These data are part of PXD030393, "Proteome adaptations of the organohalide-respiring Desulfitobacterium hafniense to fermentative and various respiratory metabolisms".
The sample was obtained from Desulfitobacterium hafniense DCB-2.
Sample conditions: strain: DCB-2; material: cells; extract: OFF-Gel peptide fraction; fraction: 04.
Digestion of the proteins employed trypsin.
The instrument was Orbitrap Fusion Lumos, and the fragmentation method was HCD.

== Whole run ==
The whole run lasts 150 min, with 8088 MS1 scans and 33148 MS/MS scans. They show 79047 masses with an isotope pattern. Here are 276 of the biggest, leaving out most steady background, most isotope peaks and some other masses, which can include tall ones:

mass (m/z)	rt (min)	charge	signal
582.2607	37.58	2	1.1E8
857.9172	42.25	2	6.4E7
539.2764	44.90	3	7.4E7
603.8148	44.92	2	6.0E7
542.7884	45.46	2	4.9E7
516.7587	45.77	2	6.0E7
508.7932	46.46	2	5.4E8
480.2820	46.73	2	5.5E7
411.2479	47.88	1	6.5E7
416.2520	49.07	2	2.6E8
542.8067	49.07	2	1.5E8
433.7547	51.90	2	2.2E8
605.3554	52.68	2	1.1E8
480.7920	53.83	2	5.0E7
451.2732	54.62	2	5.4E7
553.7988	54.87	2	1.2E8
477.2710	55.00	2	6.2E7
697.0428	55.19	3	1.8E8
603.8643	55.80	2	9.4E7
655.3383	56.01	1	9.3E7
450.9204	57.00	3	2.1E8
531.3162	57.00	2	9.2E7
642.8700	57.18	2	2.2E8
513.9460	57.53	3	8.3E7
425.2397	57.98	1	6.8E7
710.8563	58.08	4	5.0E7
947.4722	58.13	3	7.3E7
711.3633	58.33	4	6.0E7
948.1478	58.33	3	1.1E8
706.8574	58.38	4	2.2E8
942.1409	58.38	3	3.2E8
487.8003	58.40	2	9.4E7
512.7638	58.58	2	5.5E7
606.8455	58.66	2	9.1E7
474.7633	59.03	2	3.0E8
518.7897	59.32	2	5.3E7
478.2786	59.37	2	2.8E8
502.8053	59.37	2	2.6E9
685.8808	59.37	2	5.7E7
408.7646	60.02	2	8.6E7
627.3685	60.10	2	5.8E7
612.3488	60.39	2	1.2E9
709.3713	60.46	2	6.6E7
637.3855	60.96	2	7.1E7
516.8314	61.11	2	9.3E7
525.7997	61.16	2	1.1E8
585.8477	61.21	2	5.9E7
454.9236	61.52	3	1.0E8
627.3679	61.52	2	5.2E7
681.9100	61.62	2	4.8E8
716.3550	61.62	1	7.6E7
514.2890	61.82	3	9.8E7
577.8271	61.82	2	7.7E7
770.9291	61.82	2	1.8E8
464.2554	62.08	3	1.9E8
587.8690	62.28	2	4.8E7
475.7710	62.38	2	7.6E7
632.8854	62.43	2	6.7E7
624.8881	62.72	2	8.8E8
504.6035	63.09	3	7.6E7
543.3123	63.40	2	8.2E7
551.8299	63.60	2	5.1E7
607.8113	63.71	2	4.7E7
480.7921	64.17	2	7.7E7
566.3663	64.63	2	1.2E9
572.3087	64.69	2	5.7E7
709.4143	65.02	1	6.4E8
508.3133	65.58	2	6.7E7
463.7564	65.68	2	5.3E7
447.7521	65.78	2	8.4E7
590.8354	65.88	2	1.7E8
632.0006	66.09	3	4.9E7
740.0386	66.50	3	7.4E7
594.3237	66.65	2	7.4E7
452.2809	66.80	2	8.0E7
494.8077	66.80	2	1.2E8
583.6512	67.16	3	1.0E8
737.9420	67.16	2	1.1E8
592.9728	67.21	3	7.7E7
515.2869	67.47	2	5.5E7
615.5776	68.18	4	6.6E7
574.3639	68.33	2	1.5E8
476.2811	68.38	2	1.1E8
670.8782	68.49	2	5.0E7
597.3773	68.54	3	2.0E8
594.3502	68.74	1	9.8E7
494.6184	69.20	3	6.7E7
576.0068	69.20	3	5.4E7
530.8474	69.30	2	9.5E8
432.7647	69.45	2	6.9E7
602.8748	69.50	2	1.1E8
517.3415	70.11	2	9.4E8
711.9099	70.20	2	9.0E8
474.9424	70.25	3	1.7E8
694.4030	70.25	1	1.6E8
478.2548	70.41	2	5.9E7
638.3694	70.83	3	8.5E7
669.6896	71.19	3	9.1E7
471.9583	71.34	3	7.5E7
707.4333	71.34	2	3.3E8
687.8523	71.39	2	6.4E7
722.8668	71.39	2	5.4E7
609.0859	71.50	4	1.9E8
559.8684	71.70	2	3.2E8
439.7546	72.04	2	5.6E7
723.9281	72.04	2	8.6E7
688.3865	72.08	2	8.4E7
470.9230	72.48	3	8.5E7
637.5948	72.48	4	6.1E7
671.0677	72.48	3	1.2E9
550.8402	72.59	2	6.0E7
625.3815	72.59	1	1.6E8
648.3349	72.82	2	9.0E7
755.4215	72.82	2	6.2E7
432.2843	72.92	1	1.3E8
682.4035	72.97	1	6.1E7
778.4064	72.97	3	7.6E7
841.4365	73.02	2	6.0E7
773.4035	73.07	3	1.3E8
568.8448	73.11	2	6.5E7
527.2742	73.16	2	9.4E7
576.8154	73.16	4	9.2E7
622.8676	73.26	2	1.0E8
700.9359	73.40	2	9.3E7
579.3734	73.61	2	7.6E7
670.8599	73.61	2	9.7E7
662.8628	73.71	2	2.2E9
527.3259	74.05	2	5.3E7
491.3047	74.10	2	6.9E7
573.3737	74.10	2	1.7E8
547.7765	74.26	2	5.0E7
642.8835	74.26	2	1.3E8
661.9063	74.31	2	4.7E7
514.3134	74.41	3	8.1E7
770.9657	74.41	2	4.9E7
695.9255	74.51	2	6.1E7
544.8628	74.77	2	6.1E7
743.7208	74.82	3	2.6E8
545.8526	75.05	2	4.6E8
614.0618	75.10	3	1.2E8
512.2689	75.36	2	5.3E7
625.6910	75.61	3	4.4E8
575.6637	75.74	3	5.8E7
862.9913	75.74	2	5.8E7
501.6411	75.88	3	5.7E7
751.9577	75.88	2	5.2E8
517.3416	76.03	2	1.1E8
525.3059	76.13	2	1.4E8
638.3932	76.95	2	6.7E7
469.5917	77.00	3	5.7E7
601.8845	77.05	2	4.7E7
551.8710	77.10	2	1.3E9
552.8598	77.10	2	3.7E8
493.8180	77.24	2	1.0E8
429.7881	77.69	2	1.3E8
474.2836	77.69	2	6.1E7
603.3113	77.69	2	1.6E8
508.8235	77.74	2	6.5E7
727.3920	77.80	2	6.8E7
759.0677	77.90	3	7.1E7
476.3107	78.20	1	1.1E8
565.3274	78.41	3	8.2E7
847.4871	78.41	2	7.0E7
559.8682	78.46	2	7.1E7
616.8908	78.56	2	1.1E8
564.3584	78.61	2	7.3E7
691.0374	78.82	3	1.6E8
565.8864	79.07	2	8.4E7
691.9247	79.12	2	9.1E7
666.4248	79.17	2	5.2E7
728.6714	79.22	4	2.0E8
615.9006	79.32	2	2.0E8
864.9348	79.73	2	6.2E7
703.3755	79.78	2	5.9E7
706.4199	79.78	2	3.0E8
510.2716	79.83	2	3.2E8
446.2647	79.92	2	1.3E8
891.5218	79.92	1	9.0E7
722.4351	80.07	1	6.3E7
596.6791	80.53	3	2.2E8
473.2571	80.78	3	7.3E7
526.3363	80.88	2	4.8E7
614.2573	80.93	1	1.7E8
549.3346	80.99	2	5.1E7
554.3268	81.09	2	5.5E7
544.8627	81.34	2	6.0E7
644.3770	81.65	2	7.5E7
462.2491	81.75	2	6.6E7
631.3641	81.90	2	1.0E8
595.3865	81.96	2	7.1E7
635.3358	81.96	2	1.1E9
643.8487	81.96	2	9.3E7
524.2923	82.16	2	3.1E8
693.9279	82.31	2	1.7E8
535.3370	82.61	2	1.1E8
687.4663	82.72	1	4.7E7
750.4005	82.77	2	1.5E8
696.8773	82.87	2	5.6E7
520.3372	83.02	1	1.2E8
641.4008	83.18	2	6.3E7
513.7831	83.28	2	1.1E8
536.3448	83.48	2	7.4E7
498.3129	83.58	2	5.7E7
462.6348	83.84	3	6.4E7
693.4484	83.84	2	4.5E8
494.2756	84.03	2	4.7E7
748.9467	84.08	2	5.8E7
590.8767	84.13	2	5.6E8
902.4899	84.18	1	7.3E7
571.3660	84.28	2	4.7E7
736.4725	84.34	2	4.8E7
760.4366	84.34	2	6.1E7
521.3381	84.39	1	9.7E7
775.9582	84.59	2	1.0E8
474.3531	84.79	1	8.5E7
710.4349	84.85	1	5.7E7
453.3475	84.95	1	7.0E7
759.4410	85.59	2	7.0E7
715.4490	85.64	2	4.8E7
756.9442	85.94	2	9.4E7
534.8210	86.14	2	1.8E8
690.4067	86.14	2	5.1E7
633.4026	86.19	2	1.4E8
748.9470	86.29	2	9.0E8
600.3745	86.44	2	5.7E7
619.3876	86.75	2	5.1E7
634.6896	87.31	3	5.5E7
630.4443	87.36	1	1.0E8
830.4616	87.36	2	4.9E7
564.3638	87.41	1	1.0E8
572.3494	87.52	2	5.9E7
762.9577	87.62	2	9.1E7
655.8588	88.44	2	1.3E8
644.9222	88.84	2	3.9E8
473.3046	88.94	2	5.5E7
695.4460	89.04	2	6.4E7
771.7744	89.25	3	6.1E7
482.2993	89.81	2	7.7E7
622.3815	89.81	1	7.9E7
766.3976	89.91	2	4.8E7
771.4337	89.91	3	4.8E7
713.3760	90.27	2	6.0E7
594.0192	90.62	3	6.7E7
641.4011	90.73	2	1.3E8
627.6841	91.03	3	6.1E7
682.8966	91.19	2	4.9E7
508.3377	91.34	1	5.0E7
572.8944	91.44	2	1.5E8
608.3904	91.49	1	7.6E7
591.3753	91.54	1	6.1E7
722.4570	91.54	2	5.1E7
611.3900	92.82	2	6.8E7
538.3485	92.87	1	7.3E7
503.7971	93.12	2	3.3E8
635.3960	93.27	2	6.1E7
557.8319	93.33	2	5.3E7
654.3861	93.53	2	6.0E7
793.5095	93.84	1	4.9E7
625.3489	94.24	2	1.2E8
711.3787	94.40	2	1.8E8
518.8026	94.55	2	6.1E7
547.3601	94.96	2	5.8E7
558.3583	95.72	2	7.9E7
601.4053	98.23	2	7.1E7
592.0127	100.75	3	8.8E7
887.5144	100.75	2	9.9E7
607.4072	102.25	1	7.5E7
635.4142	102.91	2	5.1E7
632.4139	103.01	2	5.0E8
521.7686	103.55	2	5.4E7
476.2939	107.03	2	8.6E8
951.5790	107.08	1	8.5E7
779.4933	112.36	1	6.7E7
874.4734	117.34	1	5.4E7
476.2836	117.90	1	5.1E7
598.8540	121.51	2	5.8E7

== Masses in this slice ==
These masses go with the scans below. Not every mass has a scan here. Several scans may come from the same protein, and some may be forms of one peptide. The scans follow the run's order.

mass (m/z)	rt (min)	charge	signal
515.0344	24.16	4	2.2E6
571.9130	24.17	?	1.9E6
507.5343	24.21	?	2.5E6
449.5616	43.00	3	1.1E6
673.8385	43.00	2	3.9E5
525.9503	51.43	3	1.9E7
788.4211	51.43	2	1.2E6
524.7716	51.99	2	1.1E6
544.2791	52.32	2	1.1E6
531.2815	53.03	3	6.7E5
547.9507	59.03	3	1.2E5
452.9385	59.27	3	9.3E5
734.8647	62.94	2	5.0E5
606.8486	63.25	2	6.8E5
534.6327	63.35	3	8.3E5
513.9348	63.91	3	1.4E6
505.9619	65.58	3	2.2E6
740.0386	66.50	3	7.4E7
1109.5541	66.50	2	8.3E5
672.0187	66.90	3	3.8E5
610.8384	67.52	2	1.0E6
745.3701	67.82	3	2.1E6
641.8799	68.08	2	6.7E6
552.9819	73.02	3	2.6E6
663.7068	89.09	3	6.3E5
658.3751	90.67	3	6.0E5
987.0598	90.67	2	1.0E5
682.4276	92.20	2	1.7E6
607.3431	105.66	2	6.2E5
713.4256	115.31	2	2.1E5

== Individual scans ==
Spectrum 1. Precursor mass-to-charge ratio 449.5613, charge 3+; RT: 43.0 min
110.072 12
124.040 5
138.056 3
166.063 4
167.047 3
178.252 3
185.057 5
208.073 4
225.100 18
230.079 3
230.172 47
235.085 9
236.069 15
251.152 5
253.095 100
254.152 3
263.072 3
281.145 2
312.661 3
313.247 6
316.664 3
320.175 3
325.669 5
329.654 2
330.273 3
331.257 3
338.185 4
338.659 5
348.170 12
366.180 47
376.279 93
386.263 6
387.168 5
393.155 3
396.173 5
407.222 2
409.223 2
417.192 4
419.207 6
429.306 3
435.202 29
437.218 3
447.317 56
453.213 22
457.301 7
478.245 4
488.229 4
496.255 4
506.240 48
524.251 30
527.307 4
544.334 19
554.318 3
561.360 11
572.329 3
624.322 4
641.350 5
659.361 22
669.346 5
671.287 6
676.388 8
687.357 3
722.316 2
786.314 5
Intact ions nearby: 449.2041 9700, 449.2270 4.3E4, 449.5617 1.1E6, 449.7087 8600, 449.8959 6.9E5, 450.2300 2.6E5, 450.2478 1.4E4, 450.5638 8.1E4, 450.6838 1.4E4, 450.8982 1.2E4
Shortlist: {"DHLSAM[Oxidation]DNAK[TMT6plex]": 0.99}
From: Transposase (Dhaf_4711, B8FXV5)
Peak assignments: imm. H = 110.072, a2 = 225.100, internal DN = 230.079, intact tag = 230.172, b2-H2O = 235.085, internal HL = 251.152, b2 = 253.095, internal M[Oxidation]D = 263.072, a3 = 338.185, b3-H2O = 348.170, b3 = 366.180, y1 = 376.279, internal HLSA = 409.223, y2-H2O = 429.306, b4-H2O = 435.202, y2 = 447.317, b4 = 453.213, a5 = 496.255, b5-H2O = 506.240, b5 = 524.251, y3-NH3 = 544.334, y3 = 561.360, y4-NH3 = 659.361, b6 = 671.287, y4 = 676.388, b7-CH4SO = 722.316, b7 = 786.314

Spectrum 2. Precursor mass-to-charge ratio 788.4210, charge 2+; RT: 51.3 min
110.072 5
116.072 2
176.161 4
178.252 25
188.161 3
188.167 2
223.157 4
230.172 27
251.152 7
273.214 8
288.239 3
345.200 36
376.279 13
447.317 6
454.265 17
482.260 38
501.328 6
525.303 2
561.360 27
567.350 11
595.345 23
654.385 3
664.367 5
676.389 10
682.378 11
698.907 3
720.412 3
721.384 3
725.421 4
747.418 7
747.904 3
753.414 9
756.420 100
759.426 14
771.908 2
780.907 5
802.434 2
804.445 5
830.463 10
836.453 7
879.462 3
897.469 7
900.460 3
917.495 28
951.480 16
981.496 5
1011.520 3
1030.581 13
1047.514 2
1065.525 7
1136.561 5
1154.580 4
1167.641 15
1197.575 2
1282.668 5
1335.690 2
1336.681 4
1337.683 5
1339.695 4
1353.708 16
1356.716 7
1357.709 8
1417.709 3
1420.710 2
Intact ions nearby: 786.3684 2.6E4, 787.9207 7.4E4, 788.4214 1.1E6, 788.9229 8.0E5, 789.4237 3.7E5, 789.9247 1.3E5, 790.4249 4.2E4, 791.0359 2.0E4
Compared with scan 1, this peptide measures about 229.17 Da heavier. The peaks in common include scan 1's y1, y2, y3 and y4. Moved by the same mass: that scan's b2 to 482.260, b3 to 595.345, b4 to 682.378, b5 to 753.414, b6 to 900.460.
Shortlist: {"[TMT6plex]-DHLSAM[Oxidation]DNAK[TMT6plex]": 0.99}
From: Transposase (Dhaf_4711, B8FXV5)
Peak assignments: imm. H = 110.072, intact tag = 230.172, b1 = 345.200, y1 = 376.279, y2 = 447.317, a2 = 454.265, b2 = 482.260, y3 = 561.360, a3 = 567.350, b3 = 595.345, a4 = 654.385, b4-H2O = 664.367, y4 = 676.389, b4 = 682.378, a5 = 725.421, b5 = 753.414, precursor-CH4SO^2+ = 756.420, y5-CH4SO = 759.426, y6-CH4SO = 830.463, b6-CH4SO = 836.453, b6 = 900.460, y7-CH4SO = 917.495, b7-CH4SO = 951.480, y7 = 981.496, y8-CH4SO = 1030.581, b8-CH4SO = 1065.525, b9-CH4SO = 1136.561, y9-CH4SO = 1167.641

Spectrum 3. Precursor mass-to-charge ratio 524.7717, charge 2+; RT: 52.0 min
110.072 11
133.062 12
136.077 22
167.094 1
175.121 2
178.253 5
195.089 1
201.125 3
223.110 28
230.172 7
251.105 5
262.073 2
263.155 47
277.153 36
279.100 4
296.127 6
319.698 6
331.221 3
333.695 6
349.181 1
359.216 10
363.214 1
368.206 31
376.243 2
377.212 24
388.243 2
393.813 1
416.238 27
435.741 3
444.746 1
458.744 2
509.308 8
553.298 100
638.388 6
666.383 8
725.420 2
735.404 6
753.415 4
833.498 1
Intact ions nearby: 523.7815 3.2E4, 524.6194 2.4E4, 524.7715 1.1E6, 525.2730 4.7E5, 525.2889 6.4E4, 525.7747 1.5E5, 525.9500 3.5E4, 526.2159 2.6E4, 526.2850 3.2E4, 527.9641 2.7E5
Shortlist: {"[TMT6plex]-EGHISYN": 0.99}
From: Adenine deaminase (ade, B8FPU4)
Peak assignments: imm. H = 110.072, y1 = 133.062, imm. Y = 136.077, internal GH-CO = 167.094, internal GH = 195.089, internal IS = 201.125, internal SY-CO = 223.110, intact tag = 230.172, internal SY = 251.105, y2-NH3 = 279.100, y2 = 296.127, a1 = 331.221, b4^2+ = 333.695, b1 = 359.216, b5-H2O^2+ = 368.206, b5^2+ = 377.212, a2 = 388.243, b2 = 416.238, b6^2+ = 458.744, b3 = 553.298, a4 = 638.388, b4 = 666.383, a5 = 725.420, b5-H2O = 735.404, b5 = 753.415

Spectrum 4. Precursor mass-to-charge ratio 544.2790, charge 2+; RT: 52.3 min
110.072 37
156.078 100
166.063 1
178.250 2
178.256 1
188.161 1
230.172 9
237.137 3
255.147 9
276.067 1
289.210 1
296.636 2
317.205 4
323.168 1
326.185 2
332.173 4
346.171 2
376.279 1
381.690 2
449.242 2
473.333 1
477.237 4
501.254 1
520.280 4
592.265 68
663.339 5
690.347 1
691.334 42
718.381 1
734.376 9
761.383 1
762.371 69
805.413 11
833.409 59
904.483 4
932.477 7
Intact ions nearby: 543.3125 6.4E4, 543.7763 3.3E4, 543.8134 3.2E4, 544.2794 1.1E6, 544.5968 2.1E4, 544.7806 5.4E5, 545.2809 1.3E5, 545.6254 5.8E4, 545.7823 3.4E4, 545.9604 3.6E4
Shortlist: {"[TMT6plex]-SC[Carbamidomethyl]DVAAVH": 0.99}
From: LIM zinc-binding domain-containing protein (Dhaf_2541, B8FUF4)
Peak assignments: imm. H = 110.072, y1 = 156.078, intact tag = 230.172, y2-H2O = 237.137, y2 = 255.147, internal C[Carbamidomethyl]D = 276.067, a1 = 289.210, b1 = 317.205, y3 = 326.185, a2 = 449.242, b2 = 477.237, b3 = 592.265, a4 = 663.339, b4 = 691.334, a5 = 734.376, b5 = 762.371, a6 = 805.413, b6 = 833.409, a7 = 904.483, b7 = 932.477

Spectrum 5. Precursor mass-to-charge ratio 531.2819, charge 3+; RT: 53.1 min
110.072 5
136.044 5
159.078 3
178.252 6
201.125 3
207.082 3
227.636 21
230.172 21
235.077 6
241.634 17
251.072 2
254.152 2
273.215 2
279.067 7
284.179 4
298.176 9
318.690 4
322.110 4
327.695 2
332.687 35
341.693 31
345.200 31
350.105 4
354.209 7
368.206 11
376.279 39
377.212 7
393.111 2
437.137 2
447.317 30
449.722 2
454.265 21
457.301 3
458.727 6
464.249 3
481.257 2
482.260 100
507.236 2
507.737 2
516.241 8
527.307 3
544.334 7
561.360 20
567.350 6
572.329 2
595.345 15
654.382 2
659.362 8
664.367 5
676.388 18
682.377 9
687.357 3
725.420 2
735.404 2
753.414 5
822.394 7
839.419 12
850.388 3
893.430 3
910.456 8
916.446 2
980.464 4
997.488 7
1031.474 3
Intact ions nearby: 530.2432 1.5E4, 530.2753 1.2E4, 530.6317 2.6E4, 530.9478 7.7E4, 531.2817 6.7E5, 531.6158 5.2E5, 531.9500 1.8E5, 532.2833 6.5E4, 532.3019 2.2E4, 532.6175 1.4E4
Against scan 2, this peptide measures about 16.00 Da heavier. Recurring here: that scan's b2, b3, b4, b5, y1, y2, y3 and y4. Shifted by that mass: scan 2's b6 to 916.446, y7 to 997.488.
Shortlist: {"[TMT6plex]-DHLSAM[Dioxidation]DNAK[TMT6plex]": 0.90}
From: Transposase (Dhaf_4711, B8FXV5)
Peak assignments: imm. H = 110.072, internal SA = 159.078, internal LS = 201.125, internal AM[Dioxidation]-CO = 207.082, intact tag = 230.172, internal AM[Dioxidation] = 235.077, b2^2+ = 241.634, internal M[Dioxidation]D-CO = 251.072, internal M[Dioxidation]D = 279.067, b3^2+ = 298.176, internal SAM[Dioxidation] = 322.110, b4-H2O^2+ = 332.687, b4^2+ = 341.693, b1 = 345.200, internal AM[Dioxidation]D = 350.105, b5-H2O^2+ = 368.206, y1 = 376.279, b5^2+ = 377.212, internal M[Dioxidation]DN = 393.111, internal SAM[Dioxidation]D = 437.137, y2 = 447.317, b6-H2O^2+ = 449.722, a2 = 454.265, b6^2+ = 458.727, b2-H2O = 464.249, b2 = 482.260, b7-H2O^2+ = 507.236, b7-H2O^2+ isotope = 507.737, b7^2+ = 516.241, y3-NH3 = 544.334, y3 = 561.360, a3 = 567.350, b3 = 595.345, a4 = 654.382, y4-NH3 = 659.362, b4-H2O = 664.367, y4 = 676.388, b4 = 682.377, a5 = 725.420, b5-H2O = 735.404, b5 = 753.414, y5-NH3 = 822.394, y5 = 839.419, y6-NH3 = 893.430, y6 = 910.456, b6 = 916.446, y7-NH3 = 980.464, y7 = 997.488, b7 = 1031.474

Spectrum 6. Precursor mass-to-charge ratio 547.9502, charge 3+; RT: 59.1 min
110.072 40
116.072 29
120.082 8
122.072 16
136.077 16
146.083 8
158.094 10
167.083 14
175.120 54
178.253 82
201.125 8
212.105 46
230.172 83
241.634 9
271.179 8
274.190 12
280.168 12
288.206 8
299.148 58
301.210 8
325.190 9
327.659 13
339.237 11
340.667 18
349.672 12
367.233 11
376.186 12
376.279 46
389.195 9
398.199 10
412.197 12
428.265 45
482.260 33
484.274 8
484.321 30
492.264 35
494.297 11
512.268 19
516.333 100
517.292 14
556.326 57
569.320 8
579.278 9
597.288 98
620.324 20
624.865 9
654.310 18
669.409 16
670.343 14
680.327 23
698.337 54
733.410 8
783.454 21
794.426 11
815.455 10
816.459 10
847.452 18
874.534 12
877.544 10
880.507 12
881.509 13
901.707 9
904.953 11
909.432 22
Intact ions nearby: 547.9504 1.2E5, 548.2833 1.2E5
Shortlist: {"[TMT6plex]-HDDTPNIQGM[Oxidation]IR": 0.99}
From: Large ribosomal subunit protein uL30 (rpmD, B8G1Y4)
Peak assignments: imm. H = 110.072, y1-NH3 = 158.094, y1 = 175.120, intact tag = 230.172, b2^2+ = 241.634, y2-NH3 = 271.179, y2 = 288.206, b3^2+ = 299.148, internal PNI = 325.190, a1 = 339.237, b4-H2O^2+ = 340.667, b4^2+ = 349.672, b1 = 367.233, b5-H2O^2+ = 389.195, b5^2+ = 398.199, y4-CH4SO = 428.265, b2 = 482.260, y4 = 492.264, y5-CH4SO = 556.326, b3-H2O = 579.278, b3 = 597.288, y5 = 620.324, y6-CH4SO = 669.409, a4 = 670.343, b4-H2O = 680.327, b4 = 698.337, y6 = 733.410, y7-CH4SO = 783.454, y7 = 847.452, y8-CH4SO = 880.507, b6 = 909.432

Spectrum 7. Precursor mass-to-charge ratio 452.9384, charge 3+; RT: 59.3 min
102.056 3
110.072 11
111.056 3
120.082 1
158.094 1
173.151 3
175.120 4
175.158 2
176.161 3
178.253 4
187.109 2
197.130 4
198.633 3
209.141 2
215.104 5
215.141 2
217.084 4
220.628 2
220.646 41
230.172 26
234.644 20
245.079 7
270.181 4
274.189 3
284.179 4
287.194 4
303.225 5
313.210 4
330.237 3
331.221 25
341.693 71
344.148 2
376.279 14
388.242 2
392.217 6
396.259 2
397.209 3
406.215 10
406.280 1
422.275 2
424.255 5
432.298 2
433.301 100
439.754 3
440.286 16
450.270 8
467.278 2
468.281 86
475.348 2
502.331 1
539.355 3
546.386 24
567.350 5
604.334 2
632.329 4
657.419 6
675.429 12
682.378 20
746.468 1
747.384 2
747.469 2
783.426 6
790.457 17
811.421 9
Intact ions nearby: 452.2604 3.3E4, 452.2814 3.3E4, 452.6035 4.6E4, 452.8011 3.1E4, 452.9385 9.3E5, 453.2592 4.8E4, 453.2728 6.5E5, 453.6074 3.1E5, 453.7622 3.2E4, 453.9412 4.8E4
Shortlist: {"[TMT6plex]-THVDEIGK[TMT6plex]": 0.99}
From: Type IV pilus assembly PilZ (Dhaf_4131, B8FTP8)
Peak assignments: imm. E = 102.056, imm. H = 110.072, internal VD-CO = 187.109, internal VD = 215.104, internal DE-CO = 217.084, intact tag = 230.172, b2^2+ = 234.644, internal DE = 245.079, b3^2+ = 284.179, a1 = 303.225, b1 = 331.221, b4^2+ = 341.693, internal VDE = 344.148, y1 = 376.279, b5-H2O^2+ = 397.209, b5^2+ = 406.215, y2 = 433.301, a2 = 440.286, b2-H2O = 450.270, b2 = 468.281, a3 = 539.355, y3 = 546.386, b3 = 567.350, y4-H2O = 657.419, y4 = 675.429, b4 = 682.378, a5 = 783.426, y5 = 790.457, b5 = 811.421

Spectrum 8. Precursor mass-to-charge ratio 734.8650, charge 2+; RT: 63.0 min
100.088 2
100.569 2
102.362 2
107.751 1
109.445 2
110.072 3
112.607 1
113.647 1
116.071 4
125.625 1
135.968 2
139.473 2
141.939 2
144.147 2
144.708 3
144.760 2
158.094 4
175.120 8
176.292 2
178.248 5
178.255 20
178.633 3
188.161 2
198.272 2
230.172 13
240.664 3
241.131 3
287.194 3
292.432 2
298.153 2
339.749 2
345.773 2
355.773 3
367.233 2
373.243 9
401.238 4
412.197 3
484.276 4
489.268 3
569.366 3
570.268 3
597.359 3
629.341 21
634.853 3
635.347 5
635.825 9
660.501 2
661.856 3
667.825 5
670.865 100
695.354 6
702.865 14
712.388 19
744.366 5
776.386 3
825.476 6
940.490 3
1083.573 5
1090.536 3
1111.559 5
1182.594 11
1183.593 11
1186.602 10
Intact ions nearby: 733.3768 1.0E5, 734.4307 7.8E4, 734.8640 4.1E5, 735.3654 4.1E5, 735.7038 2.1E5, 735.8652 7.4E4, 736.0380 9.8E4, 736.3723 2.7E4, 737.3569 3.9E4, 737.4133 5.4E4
Shortlist: {"[TMT6plex]-GNM[Oxidation]LDLSGGGM[Oxidation]R": 0.90}
From: Type IV pilus assembly PilZ (Dhaf_4131, B8FTP8)
Peak assignments: y1-NH3 = 158.094, y1 = 175.120, intact tag = 230.172, b1 = 287.194, a2 = 373.243, b2 = 401.238, b3-CH4SO = 484.276, b4-CH4SO = 597.359, y7-CH4SO = 629.341, precursor-CH4SO^2+ = 702.865, b5-CH4SO = 712.388, y8-CH4SO = 744.366, b5 = 776.386, b6-CH4SO = 825.476, b10-CH4SO = 1083.573

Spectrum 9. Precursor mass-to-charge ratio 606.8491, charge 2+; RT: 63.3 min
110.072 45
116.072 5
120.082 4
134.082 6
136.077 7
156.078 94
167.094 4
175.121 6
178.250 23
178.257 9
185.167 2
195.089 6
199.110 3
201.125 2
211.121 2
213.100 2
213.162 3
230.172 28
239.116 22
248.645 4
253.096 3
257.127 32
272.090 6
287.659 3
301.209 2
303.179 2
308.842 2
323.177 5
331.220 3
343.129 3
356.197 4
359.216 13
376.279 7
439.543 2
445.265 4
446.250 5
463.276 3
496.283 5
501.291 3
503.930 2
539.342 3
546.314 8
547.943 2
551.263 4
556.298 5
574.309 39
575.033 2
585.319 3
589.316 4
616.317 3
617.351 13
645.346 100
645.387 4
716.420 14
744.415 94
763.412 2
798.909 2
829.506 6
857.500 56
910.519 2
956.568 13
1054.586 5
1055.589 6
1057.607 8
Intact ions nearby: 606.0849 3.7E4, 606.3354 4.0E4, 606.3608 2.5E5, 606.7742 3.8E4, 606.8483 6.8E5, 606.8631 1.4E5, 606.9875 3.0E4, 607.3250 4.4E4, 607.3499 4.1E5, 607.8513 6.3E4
Shortlist: {"[TMT6plex]-ESQAVLVTH": 0.99}
From: Flagellar hook-associated protein 1 (flgK, B8FTW0)
Peak assignments: imm. H = 110.072, y1 = 156.078, internal VL-CO = 185.167, internal VT = 201.125, internal VL = 213.162, intact tag = 230.172, y2-H2O = 239.116, y2 = 257.127, a1 = 331.220, y3 = 356.197, b1 = 359.216, b2 = 446.250, a3 = 546.314, b3-H2O = 556.298, b3 = 574.309, a4 = 617.351, b4 = 645.346, a5 = 716.420, b5 = 744.415, a6 = 829.506, b6 = 857.500, b7 = 956.568

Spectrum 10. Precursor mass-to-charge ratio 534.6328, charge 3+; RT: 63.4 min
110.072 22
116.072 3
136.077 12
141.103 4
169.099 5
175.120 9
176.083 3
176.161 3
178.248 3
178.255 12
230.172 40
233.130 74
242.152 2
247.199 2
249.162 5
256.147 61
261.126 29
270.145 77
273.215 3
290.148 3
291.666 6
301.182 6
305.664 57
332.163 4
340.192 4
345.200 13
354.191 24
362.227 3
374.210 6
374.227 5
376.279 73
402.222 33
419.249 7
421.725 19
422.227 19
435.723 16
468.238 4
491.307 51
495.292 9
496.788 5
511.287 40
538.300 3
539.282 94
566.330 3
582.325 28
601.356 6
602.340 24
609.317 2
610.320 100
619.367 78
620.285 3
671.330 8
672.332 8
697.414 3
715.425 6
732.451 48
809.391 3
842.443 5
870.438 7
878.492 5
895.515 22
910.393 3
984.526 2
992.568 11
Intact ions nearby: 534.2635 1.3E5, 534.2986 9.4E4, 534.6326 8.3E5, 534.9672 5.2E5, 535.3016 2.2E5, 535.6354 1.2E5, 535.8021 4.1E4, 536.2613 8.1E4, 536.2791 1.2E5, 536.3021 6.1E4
Shortlist: {"[TMT6plex]-DGHAPYLQDK[TMT6plex]": 0.99}
From: Adenine deaminase (ade, B8FPU4)
Peak assignments: imm. H = 110.072, imm. Y = 136.077, internal AP-CO = 141.103, internal AP = 169.099, intact tag = 230.172, internal PY-CO = 233.130, internal LQ = 242.152, internal PY = 261.126, b3^2+ = 270.145, y3-H2O^2+ = 301.182, b4^2+ = 305.664, internal APY = 332.163, b1 = 345.200, b5^2+ = 354.191, internal PYL = 374.210, a2 = 374.227, y1 = 376.279, b2 = 402.222, b6^2+ = 435.723, y2 = 491.307, y6^2+ = 496.788, a3 = 511.287, b3 = 539.282, a4 = 582.325, y3-H2O = 601.356, y3-NH3 = 602.340, b4 = 610.320, y3 = 619.367, y4-NH3 = 715.425, y4 = 732.451, a6 = 842.443, b6 = 870.438, y5-NH3 = 878.492, y5 = 895.515, y6 = 992.568

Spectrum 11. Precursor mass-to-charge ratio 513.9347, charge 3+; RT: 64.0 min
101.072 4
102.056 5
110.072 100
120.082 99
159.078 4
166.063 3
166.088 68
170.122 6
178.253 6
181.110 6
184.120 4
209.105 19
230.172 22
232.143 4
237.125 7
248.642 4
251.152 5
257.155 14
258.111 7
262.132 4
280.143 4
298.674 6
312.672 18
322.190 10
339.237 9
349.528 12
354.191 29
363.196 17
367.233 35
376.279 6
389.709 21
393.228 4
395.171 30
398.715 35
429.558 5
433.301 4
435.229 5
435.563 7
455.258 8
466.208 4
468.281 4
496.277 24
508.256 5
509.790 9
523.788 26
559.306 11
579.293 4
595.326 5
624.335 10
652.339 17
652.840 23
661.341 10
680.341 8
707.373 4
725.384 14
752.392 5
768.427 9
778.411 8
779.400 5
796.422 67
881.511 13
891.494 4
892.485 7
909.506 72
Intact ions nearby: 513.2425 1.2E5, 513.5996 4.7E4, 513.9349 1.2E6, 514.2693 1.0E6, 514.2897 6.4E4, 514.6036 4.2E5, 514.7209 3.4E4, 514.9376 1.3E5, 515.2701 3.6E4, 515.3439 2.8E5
Shortlist: {"[TMT6plex]-HEQTAIHAADAF": 0.99}
From: Acetolactate synthase (Dhaf_2482, B8FU96)
Peak assignments: imm. Q = 101.072, imm. E = 102.056, imm. H = 110.072, imm. F = 120.082, y1 = 166.088, internal HA-CO = 181.110, b1^2+ = 184.120, internal HA = 209.105, intact tag = 230.172, y2 = 237.125, b2^2+ = 248.642, internal IH = 251.152, internal EQ = 258.111, internal HAA = 280.143, b3^2+ = 312.672, internal AIH = 322.190, a1 = 339.237, b4-H2O^2+ = 354.191, b4^2+ = 363.196, b1 = 367.233, b5-H2O^2+ = 389.709, internal AIHA = 393.228, internal HAAD = 395.171, b5^2+ = 398.715, b6^2+ = 455.258, a2 = 468.281, b2 = 496.277, precursor-NH3^3+ = 508.256, b7^2+ = 523.788, b8^2+ = 559.306, b3 = 624.335, b10^2+ = 652.339, b10^2+ isotope = 652.840, b4-H2O = 707.373, b4 = 725.384, a5 = 768.427, b5-H2O = 778.411, b5-NH3 = 779.400, b5 = 796.422, a6 = 881.511, b6-H2O = 891.494, b6-NH3 = 892.485, b6 = 909.506

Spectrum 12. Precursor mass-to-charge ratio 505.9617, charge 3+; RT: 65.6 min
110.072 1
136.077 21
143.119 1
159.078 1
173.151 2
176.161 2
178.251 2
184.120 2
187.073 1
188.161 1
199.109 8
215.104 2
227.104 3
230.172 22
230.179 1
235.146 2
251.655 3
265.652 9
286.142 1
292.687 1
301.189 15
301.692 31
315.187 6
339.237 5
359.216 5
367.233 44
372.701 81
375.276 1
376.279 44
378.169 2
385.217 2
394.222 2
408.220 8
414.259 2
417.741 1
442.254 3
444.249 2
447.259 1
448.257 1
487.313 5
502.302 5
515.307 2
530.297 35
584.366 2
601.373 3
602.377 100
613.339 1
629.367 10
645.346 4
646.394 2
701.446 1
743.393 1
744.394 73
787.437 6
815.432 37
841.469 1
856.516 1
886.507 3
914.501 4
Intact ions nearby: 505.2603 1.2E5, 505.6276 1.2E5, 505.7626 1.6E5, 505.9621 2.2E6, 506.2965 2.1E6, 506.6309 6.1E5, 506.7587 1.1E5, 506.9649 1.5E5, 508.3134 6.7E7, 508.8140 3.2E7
Shortlist: {"[TMT6plex]-HYVDAVPEK[TMT6plex]": 0.99}
From: Proline--tRNA ligase (proS, B8FR28)
Peak assignments: imm. H = 110.072, imm. Y = 136.077, internal DA-CO = 159.078, b1^2+ = 184.120, internal DA = 187.073, internal PE-CO = 199.109, internal VD = 215.104, internal PE = 227.104, intact tag = 230.172, b2^2+ = 265.652, internal VDA = 286.142, y3-H2O^2+ = 292.687, y3^2+ = 301.692, b3^2+ = 315.187, a1 = 339.237, b1 = 367.233, b4^2+ = 372.701, y1 = 376.279, internal YVD = 378.169, b5^2+ = 408.220, y2-H2O = 487.313, a2 = 502.302, b2 = 530.297, y3-H2O = 584.366, a3 = 601.373, y3 = 602.377, b3 = 629.367, y4 = 701.446, b4 = 744.394, a5 = 787.437, b5 = 815.432, a6 = 886.507, b6 = 914.501

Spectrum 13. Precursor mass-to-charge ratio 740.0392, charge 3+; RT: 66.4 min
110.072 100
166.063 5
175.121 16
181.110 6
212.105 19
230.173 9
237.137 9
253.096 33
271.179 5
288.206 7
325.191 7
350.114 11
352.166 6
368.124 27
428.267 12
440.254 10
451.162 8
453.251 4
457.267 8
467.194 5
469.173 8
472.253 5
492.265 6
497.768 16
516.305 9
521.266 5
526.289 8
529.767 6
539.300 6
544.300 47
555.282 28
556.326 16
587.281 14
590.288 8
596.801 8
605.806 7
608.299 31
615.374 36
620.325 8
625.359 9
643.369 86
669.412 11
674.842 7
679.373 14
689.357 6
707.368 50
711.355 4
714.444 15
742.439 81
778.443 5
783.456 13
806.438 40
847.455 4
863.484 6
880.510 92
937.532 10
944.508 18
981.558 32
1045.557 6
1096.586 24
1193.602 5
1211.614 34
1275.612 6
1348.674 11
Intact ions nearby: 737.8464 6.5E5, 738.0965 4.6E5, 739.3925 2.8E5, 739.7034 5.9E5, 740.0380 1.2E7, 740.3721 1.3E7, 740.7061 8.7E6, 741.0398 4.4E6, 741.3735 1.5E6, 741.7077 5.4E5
Compared with scan 6, this peptide measures about 576.27 Da heavier. Recurring here: that scan's y1, y2, y4, y5 and y7. Moved by the same mass, divided by the ion's charge: that scan's b2^2+ to 529.767 (b8^2+ here), b3^2+ to 587.281 (b9^2+ here).
Shortlist: {"[TMT6plex]-M[Oxidation]GSSVVHDDTPNIQGM[Oxidation]IR": 0.99}
From: Large ribosomal subunit protein uL30 (rpmD, B8G1Y4)
Peak assignments: imm. H = 110.072, y1 = 175.121, intact tag = 230.173, y2-NH3 = 271.179, y2 = 288.206, internal PNI = 325.191, internal VHD = 352.166, internal HDD = 368.124, y4-CH4SO = 428.267, internal PNIQ = 453.251, b3-CH4SO = 457.267, internal VHDD = 467.194, internal HDDT = 469.173, b7^2+ = 472.253, y4 = 492.265, b3 = 521.266, b8^2+ = 529.767, b4-CH4SO = 544.300, y5-CH4SO = 556.326, b9^2+ = 587.281, b4-H2O = 590.288, b4 = 608.299, y5 = 620.325, b5-CH4SO = 643.369, y6-CH4SO = 669.412, a5 = 679.373, b5-H2O = 689.357, b5 = 707.368, b6-CH4SO = 742.439, a6 = 778.443, y7-CH4SO = 783.456, b6 = 806.438, y7 = 847.455, y8-CH4SO = 880.510, y8 = 944.508, y9-CH4SO = 981.558, y9 = 1045.557, y10-CH4SO = 1096.586, y11-CH4SO = 1211.614, y11 = 1275.612, y12-CH4SO = 1348.674

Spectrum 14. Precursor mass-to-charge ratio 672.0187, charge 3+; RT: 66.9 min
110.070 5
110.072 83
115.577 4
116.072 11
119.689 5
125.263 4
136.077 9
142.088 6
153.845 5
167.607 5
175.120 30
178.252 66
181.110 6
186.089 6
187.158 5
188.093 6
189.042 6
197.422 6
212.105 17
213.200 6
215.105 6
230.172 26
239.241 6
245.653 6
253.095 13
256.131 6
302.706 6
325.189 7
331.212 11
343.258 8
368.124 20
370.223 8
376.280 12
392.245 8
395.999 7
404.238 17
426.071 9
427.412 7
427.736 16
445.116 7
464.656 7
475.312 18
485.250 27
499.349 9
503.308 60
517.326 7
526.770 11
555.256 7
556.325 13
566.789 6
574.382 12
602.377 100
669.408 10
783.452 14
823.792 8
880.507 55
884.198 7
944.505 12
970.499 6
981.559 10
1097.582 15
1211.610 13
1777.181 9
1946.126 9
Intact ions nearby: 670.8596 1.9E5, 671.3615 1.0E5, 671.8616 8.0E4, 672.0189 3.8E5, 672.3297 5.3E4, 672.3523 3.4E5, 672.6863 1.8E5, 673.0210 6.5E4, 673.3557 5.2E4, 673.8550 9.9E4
Against scan 13, this peptide measures about 204.06 Da lighter. Shared peaks include that scan's y1 and y8. Shifted by that mass, divided by the ion's charge: scan 13's b4 to 404.238 (b2 here), b5 to 503.308 (b3 here), b6 to 602.377 (b4 here), b7^2+ to 370.223 (b5^2+ here), b8^2+ to 427.736 (b6^2+ here).
Shortlist: {"[TMT6plex]-SSVVHDDTPNIQGM[Oxidation]IR": 0.90, "[TMT6plex]-SSVVHDDTP[Oxidation]NIQGMIR": 0.05}
From: Large ribosomal subunit protein uL30 (rpmD, B8G1Y4)
Peak assignments for the leading candidate: imm. H = 110.072, y1 = 175.120, internal QG = 186.089, internal PN = 212.105, intact tag = 230.172, internal HD = 253.095, internal PNI = 325.189, internal HDD = 368.124, b5^2+ = 370.223, b2 = 404.238, b6^2+ = 427.736, a3 = 475.312, b7^2+ = 485.250, b3 = 503.308, b8-H2O^2+ = 526.770, y5-CH4SO = 556.325, a4 = 574.382, b4 = 602.377, y6-CH4SO = 669.408, y7-CH4SO = 783.452, y8-CH4SO = 880.507, y8 = 944.505, y9-CH4SO = 981.559, y11-CH4SO = 1211.610

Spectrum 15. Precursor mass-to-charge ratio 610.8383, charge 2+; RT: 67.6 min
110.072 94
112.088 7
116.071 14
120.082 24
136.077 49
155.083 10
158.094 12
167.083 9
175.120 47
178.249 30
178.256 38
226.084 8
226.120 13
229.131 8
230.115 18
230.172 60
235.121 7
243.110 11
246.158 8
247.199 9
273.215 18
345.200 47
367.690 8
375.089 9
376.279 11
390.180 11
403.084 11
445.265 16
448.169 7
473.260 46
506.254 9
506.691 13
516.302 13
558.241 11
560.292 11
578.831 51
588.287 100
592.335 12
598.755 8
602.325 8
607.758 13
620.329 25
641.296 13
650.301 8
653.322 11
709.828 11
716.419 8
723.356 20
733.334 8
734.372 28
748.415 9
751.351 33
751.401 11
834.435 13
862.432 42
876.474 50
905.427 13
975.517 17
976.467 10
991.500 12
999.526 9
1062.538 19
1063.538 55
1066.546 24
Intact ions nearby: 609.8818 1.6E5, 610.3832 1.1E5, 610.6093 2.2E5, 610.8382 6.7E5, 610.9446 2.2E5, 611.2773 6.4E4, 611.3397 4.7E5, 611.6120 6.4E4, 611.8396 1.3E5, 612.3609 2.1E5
Shortlist: {"[TMT6plex]-DQFNQLAR": 0.99}
From: Flagellar hook-associated protein 1 (flgK, B8FTW0)
Peak assignments: imm. R-NH3 = 112.088, imm. F = 120.082, y1-NH3 = 158.094, y1 = 175.120, y2-NH3 = 229.131, intact tag = 230.172, y2 = 246.158, b1 = 345.200, internal QFN = 390.180, a2 = 445.265, b2 = 473.260, a3 = 592.335, precursor-NH3^2+ = 602.325, b3 = 620.329, b4 = 734.372, y6 = 748.415, a5 = 834.435, b5 = 862.432, y7 = 876.474, b6 = 975.517

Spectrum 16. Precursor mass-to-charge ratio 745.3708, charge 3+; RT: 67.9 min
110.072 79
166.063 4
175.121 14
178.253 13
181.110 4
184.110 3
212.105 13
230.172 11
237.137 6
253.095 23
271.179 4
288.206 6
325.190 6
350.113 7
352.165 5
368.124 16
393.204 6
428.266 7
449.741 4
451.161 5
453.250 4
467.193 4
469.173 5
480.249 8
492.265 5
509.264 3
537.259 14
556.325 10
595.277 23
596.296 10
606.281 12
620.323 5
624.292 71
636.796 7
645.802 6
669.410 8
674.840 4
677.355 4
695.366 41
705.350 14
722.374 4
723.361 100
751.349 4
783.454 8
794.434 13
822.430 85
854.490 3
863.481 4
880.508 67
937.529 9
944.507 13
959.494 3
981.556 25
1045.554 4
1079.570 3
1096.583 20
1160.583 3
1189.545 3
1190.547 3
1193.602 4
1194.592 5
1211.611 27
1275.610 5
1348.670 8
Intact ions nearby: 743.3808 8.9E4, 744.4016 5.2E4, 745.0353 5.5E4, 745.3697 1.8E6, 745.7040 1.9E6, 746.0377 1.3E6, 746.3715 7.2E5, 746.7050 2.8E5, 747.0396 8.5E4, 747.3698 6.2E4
Compared with scan 13, the neutral mass is about 15.99 Da heavier. The peaks in common include that scan's y1, y2, y4, y5, y8, y9 and y11. Moved by the same mass, divided by the ion's charge: that scan's b3 to 537.259, b4 to 624.292, b5 to 723.361, b6 to 822.430, b7^2+ to 480.249.
Shortlist: {"[TMT6plex]-M[Dioxidation]GSSVVHDDTPNIQGM[Oxidation]IR": 0.90}
From: Large ribosomal subunit protein uL30 (rpmD, B8G1Y4)
Peak assignments: imm. H = 110.072, y1 = 175.121, internal PN-CO = 184.110, internal PN = 212.105, intact tag = 230.172, internal VH = 237.137, internal HD = 253.095, y2-NH3 = 271.179, y2 = 288.206, internal PNI = 325.190, internal VHD = 352.165, internal HDD = 368.124, b1 = 393.204, y4-CH4SO = 428.266, internal PNIQ = 453.250, internal VHDD = 467.193, internal HDDT = 469.173, b7^2+ = 480.249, y4 = 492.265, a3 = 509.264, b3 = 537.259, y5-CH4SO = 556.325, b9^2+ = 595.277, a4 = 596.296, b4-H2O = 606.281, y5 = 620.323, b4 = 624.292, b10-H2O^2+ = 636.796, b10^2+ = 645.802, y6-CH4SO = 669.410, a5 = 695.366, b5-H2O = 705.350, b5 = 723.361, b12^2+ = 751.349, y7-CH4SO = 783.454, a6 = 794.434, b6 = 822.430, y8-CH4SO = 880.508, y8 = 944.507, b7 = 959.494, y9-CH4SO = 981.556, y9 = 1045.554, y10-CH4SO = 1096.583, y10 = 1160.583, b9 = 1189.545, b9 isotope = 1190.547, y11-CH4SO = 1211.611, y11 = 1275.610, y12-CH4SO = 1348.670

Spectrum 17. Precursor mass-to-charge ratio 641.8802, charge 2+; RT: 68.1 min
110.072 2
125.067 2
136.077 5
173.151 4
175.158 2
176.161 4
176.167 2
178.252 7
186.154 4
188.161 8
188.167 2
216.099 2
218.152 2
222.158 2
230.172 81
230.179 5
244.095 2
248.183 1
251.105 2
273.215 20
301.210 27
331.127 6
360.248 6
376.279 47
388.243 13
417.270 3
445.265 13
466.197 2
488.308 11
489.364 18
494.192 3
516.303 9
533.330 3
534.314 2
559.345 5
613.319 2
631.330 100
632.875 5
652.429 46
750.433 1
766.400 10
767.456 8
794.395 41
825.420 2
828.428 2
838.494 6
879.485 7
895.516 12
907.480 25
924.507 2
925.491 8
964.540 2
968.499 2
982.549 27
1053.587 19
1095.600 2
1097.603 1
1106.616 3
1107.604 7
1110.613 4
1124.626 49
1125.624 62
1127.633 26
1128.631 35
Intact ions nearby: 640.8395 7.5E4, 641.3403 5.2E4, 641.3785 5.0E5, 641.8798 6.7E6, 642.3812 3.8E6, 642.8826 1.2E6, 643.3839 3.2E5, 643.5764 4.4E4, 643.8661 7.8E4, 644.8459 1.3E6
Shortlist: {"[TMT6plex]-ASGADYIK[TMT6plex]": 0.99}
From: Deoxyribose-phosphate aldolase (deoC, B8FUK9)
Peak assignments: imm. Y = 136.077, internal SGA = 216.099, intact tag = 230.172, internal GAD = 244.095, a1 = 273.215, b1 = 301.210, internal SGAD = 331.127, a2 = 360.248, y1 = 376.279, b2 = 388.243, a3 = 417.270, b3 = 445.265, a4 = 488.308, y2 = 489.364, b4 = 516.303, b5-H2O = 613.319, b5 = 631.330, precursor-H2O^2+ = 632.875, y3 = 652.429, y4-NH3 = 750.433, a6 = 766.400, y4 = 767.456, b6 = 794.395, y5 = 838.494, a7 = 879.485, y6 = 895.516, b7 = 907.480, y7-H2O = 964.540, y7 = 982.549

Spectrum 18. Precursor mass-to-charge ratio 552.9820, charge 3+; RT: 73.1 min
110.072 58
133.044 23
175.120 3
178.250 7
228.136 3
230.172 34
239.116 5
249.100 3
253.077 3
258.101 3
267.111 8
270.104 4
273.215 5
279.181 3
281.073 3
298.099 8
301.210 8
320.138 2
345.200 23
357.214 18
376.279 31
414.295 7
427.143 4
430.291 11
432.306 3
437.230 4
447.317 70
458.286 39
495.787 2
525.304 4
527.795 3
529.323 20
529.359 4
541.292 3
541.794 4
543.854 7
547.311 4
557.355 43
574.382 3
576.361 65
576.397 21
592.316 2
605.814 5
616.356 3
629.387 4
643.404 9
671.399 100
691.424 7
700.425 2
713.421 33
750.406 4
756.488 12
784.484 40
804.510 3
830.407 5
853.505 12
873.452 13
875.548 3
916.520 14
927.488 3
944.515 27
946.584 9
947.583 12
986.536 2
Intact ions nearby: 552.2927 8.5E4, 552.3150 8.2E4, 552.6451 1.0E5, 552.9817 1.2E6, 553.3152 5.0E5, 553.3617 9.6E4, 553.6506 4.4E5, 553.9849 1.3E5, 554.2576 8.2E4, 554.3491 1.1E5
Shortlist: {"[TMT6plex]-DIVNLC[Carbamidomethyl]HEAK[TMT6plex]": 0.99}
From: Deoxyribose-phosphate aldolase (deoC, B8FUK9)
Peak assignments: imm. H = 110.072, imm. C(cam) = 133.044, internal NL = 228.136, intact tag = 230.172, internal HE-CO = 239.116, internal HE-H2O = 249.100, internal HE = 267.111, internal C[Carbamidomethyl]H-CO = 270.104, internal C[Carbamidomethyl]H = 298.099, b1 = 345.200, y4^2+ = 357.214, y1 = 376.279, internal C[Carbamidomethyl]HE = 427.143, a2 = 430.291, y5^2+ = 437.230, y2 = 447.317, b2 = 458.286, a3 = 529.359, b7^2+ = 541.292, y7-H2O^2+ = 541.794, precursor-NH3^3+ = 547.311, b3 = 557.355, y3 = 576.361, b8^2+ = 605.814, a4 = 643.404, b4 = 671.399, y4 = 713.421, a5 = 756.488, b5 = 784.484, y5 = 873.452, a6 = 916.520, b6-NH3 = 927.488, b6 = 944.515, y6 = 986.536

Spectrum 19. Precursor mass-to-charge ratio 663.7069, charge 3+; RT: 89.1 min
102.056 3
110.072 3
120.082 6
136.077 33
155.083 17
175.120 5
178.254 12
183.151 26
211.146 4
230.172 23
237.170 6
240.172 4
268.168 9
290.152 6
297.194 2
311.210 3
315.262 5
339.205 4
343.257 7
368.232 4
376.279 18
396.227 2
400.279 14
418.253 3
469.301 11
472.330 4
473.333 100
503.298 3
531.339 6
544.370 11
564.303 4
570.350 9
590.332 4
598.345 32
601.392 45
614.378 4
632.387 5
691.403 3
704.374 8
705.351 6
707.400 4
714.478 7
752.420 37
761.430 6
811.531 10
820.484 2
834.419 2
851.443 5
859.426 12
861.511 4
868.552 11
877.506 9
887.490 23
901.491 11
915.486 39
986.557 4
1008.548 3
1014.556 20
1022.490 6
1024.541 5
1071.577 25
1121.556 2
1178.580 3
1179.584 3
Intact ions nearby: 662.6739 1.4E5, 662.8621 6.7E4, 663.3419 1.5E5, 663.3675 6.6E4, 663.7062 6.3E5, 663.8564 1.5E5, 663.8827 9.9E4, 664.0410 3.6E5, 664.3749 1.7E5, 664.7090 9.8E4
Shortlist: {"[TMT6plex]-LGC[Carbamidomethyl]EP[Oxidation]GYVGPIGAPK[TMT6plex]": 0.40, "something unlisted": 0.60}
From: Proline--tRNA ligase (proS, B8FR28), if the peptide is right
Peak assignments: imm. E = 102.056, imm. Y = 136.077, intact tag = 230.172, y2^2+ = 237.170, internal GPI = 268.168, a1 = 315.262, internal PIGA = 339.205, b1 = 343.257, y1 = 376.279, b2 = 400.279, y2 = 473.333, y3 = 544.370, y4 = 601.392, y5 = 714.478, y6 = 811.531, b6 = 859.426, y7 = 868.552, b7 = 1022.490, b8 = 1121.556, b9 = 1178.580, b9 isotope = 1179.584

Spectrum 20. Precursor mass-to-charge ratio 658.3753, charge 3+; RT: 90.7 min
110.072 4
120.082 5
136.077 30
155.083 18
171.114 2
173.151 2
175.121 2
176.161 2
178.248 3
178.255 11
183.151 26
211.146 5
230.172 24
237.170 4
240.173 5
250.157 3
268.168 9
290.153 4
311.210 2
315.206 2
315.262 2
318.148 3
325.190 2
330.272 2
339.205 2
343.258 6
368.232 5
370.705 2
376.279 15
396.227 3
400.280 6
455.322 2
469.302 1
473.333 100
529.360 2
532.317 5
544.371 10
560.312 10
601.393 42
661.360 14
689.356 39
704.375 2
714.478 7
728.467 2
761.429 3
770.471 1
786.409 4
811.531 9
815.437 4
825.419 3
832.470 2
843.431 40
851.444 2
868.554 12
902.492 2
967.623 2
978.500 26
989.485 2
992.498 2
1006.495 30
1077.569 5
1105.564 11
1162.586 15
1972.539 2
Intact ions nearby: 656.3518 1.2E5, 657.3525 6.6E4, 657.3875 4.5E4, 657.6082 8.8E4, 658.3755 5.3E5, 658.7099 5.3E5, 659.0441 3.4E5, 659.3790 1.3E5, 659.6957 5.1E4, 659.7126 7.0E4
Shortlist: {"[TMT6plex]-LGC[Carbamidomethyl]EPGYVGPIGAPK[TMT6plex]": 0.99}
From: Proline--tRNA ligase (proS, B8FR28)
Peak assignments: imm. Y = 136.077, internal PG = 155.083, internal IG = 171.114, internal PI-CO = 183.151, internal PI = 211.146, intact tag = 230.172, y2^2+ = 237.170, internal GPI = 268.168, a1 = 315.262, internal PGY = 318.148, internal GPIG = 325.190, internal PIGA = 339.205, b1 = 343.258, y1 = 376.279, b2 = 400.280, y2-H2O = 455.322, y2 = 473.333, a3 = 532.317, y3 = 544.371, b3 = 560.312, y4 = 601.393, a4 = 661.360, b4 = 689.356, y5 = 714.478, b5 = 786.409, y6 = 811.531, a6 = 815.437, b6-H2O = 825.419, b6 = 843.431, y7 = 868.554, y8 = 967.623, a7 = 978.500, b7 = 1006.495, a8 = 1077.569, b8 = 1105.564, b9 = 1162.586

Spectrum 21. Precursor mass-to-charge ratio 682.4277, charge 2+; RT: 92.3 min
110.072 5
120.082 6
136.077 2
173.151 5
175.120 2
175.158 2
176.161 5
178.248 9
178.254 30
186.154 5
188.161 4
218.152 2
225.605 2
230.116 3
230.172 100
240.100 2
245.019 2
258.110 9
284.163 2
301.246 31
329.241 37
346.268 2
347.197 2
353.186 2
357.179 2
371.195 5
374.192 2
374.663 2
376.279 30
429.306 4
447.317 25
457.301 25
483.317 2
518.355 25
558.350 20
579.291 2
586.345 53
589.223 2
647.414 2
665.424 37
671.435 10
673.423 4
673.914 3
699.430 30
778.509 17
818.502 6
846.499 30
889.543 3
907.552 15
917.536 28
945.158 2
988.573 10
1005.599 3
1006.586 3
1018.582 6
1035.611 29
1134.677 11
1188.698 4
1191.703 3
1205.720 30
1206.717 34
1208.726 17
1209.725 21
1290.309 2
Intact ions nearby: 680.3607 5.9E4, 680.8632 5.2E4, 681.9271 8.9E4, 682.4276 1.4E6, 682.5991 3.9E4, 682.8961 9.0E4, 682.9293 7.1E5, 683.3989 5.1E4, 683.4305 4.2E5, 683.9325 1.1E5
Shortlist: {"[TMT6plex]-VQEIFAAK[TMT6plex]": 0.99}
From: Deoxyribose-phosphate aldolase (deoC, B8FUK9)
Peak assignments: imm. F = 120.082, internal QE-CO = 230.116, intact tag = 230.172, internal QE-H2O = 240.100, internal QE = 258.110, a1 = 301.246, b1 = 329.241, internal QEI-H2O = 353.186, internal QEI = 371.195, y1 = 376.279, a2 = 429.306, y2 = 447.317, b2 = 457.301, y3 = 518.355, a3 = 558.350, b3 = 586.345, y4-H2O = 647.414, y4 = 665.424, a4 = 671.435, precursor-H2O^2+ = 673.423, precursor-NH3^2+ = 673.914, b4 = 699.430, y5 = 778.509, a5 = 818.502, b5 = 846.499, y6-H2O = 889.543, y6 = 907.552, b6 = 917.536, b7 = 988.573, y7-NH3 = 1018.582, y7 = 1035.611

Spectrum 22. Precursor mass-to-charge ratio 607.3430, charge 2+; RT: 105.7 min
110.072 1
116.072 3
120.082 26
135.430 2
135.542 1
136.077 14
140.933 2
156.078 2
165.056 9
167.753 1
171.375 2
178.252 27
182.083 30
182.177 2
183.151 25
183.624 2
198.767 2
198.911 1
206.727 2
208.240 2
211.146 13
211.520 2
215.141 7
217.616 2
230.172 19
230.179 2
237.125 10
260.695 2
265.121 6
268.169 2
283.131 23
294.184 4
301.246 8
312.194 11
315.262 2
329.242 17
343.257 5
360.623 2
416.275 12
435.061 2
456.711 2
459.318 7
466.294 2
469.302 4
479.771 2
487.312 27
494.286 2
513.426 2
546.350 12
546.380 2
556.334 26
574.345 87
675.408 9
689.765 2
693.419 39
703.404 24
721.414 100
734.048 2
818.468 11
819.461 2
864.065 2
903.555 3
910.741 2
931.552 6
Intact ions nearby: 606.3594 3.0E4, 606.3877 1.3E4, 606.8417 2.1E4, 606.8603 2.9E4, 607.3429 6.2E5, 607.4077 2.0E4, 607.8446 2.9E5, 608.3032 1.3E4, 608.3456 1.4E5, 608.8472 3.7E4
Shortlist: {"[TMT6plex]-VSASFPITY": 0.99}
From: Type IV pilus assembly PilZ (Dhaf_4131, B8FTP8)
Peak assignments: imm. F = 120.082, imm. Y = 136.077, y1 = 182.083, internal PI-CO = 183.151, internal PI = 211.146, internal IT = 215.141, intact tag = 230.172, y2-H2O = 265.121, y2 = 283.131, internal PIT-H2O = 294.184, a1 = 301.246, internal PIT = 312.194, b1 = 329.242, b2 = 416.275, a3 = 459.318, b3-H2O = 469.302, b3 = 487.312, a4 = 546.350, b4-H2O = 556.334, b4 = 574.345, a5 = 693.419, b5-H2O = 703.404, b5 = 721.414, b6 = 818.468, a7 = 903.555, b7 = 931.552

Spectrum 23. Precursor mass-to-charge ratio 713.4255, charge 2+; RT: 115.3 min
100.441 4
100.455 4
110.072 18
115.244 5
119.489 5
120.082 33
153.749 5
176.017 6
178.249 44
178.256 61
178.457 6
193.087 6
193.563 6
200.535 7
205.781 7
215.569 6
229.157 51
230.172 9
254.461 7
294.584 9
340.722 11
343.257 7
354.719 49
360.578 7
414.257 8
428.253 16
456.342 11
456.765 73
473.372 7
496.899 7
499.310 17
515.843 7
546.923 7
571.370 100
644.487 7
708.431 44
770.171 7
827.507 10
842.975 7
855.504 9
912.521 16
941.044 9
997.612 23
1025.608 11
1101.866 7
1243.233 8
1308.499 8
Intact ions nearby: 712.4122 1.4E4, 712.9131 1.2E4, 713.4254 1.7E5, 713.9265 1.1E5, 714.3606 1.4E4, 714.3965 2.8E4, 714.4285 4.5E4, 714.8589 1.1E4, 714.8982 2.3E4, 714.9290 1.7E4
Shortlist: {"[TMT6plex]-LLDHFGIATPL": 0.99}
From: Ribosomal RNA small subunit methyltransferase I (rsmI, B8FY28)
Peak assignments: imm. H = 110.072, imm. F = 120.082, y2 = 229.157, intact tag = 230.172, b1 = 343.257, b5^2+ = 428.253, b2 = 456.342, b6^2+ = 456.765, b3 = 571.370, b4 = 708.431, a5 = 827.507, b5 = 855.504, b6 = 912.521, a7 = 997.612, b7 = 1025.608

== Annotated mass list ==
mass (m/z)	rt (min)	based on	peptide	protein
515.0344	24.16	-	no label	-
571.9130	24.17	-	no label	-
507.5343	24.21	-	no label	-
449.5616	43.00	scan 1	DHLSAM[Oxidation]DNAK[TMT6plex]	Transposase (B8FXV5)
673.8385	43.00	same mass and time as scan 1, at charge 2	DHLSAM[Oxidation]DNAK[TMT6plex]	Transposase (B8FXV5)
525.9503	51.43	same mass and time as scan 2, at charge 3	[TMT6plex]-DHLSAM[Oxidation]DNAK[TMT6plex]	Transposase (B8FXV5)
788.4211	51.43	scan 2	[TMT6plex]-DHLSAM[Oxidation]DNAK[TMT6plex]	Transposase (B8FXV5)
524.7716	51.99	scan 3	[TMT6plex]-EGHISYN	ade
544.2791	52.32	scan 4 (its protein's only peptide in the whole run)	[TMT6plex]-SC[Carbamidomethyl]DVAAVH	LIM zinc-binding domain-containing protein (B8FUF4) (rests on one peptide)
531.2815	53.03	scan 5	[TMT6plex]-DHLSAM[Dioxidation]DNAK[TMT6plex]	Transposase (B8FXV5)
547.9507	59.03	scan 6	[TMT6plex]-HDDTPNIQGM[Oxidation]IR	rpmD
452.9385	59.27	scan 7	[TMT6plex]-THVDEIGK[TMT6plex]	Type IV pilus assembly PilZ (B8FTP8)
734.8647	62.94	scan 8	[TMT6plex]-GNM[Oxidation]LDLSGGGM[Oxidation]R	Type IV pilus assembly PilZ (B8FTP8)
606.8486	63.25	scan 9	[TMT6plex]-ESQAVLVTH	flgK
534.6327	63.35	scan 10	[TMT6plex]-DGHAPYLQDK[TMT6plex]	ade
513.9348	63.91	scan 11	[TMT6plex]-HEQTAIHAADAF	Acetolactate synthase (B8FU96)
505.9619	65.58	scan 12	[TMT6plex]-HYVDAVPEK[TMT6plex]	proS
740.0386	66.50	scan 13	[TMT6plex]-M[Oxidation]GSSVVHDDTPNIQGM[Oxidation]IR	rpmD
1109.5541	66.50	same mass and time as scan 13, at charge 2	[TMT6plex]-M[Oxidation]GSSVVHDDTPNIQGM[Oxidation]IR	rpmD
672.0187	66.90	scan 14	[TMT6plex]-SSVVHDDTPNIQGM[Oxidation]IR (site uncertain)	rpmD
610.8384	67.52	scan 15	[TMT6plex]-DQFNQLAR	flgK
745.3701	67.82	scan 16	[TMT6plex]-M[Dioxidation]GSSVVHDDTPNIQGM[Oxidation]IR	rpmD
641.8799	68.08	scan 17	[TMT6plex]-ASGADYIK[TMT6plex]	deoC
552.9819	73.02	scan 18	[TMT6plex]-DIVNLC[Carbamidomethyl]HEAK[TMT6plex]	deoC
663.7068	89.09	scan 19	[TMT6plex]-LGC[Carbamidomethyl]EP[Oxidation]GYVGPIGAPK[TMT6plex] (only a guess)	proS, if the peptide is right
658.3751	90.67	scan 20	[TMT6plex]-LGC[Carbamidomethyl]EPGYVGPIGAPK[TMT6plex]	proS
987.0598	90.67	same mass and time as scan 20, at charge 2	[TMT6plex]-LGC[Carbamidomethyl]EPGYVGPIGAPK[TMT6plex]	proS
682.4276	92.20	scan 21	[TMT6plex]-VQEIFAAK[TMT6plex]	deoC
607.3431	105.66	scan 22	[TMT6plex]-VSASFPITY	Type IV pilus assembly PilZ (B8FTP8)
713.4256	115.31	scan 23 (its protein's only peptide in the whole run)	[TMT6plex]-LLDHFGIATPL	rsmI (rests on one peptide)

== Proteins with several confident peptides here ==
- Scans 3 and 10: 2 peptides of Adenine deaminase (ade, B8FPU4). These scans cover residues 196-205 and 280-286 of its 566 residues.
- Scans 6, 13, 14 and 16: 3 peptides of Large ribosomal subunit protein uL30 (rpmD, B8G1Y4). These scans cover residues 30-47 of its 60 residues.
- Scans 7, 8 and 22: 3 peptides of Type IV pilus assembly PilZ (Dhaf_4131, B8FTP8). These scans cover residues 28-35, 105-113 and 127-138 of its 214 residues.
- Scans 9 and 15: 2 peptides of Flagellar hook-associated protein 1 (flgK, B8FTW0). These scans cover residues 329-336 and 523-531 of its 583 residues.
- Scans 12 and 20: 2 peptides of Proline--tRNA ligase (proS, B8FR28). These scans cover residues 328-342 and 368-376 of its 575 residues. Scan 19 may belong here too.
- Scans 17, 18 and 21: 3 peptides of Deoxyribose-phosphate aldolase (deoC, B8FUK9). These scans cover residues 23-32, 77-84 and 149-156 of its 218 residues.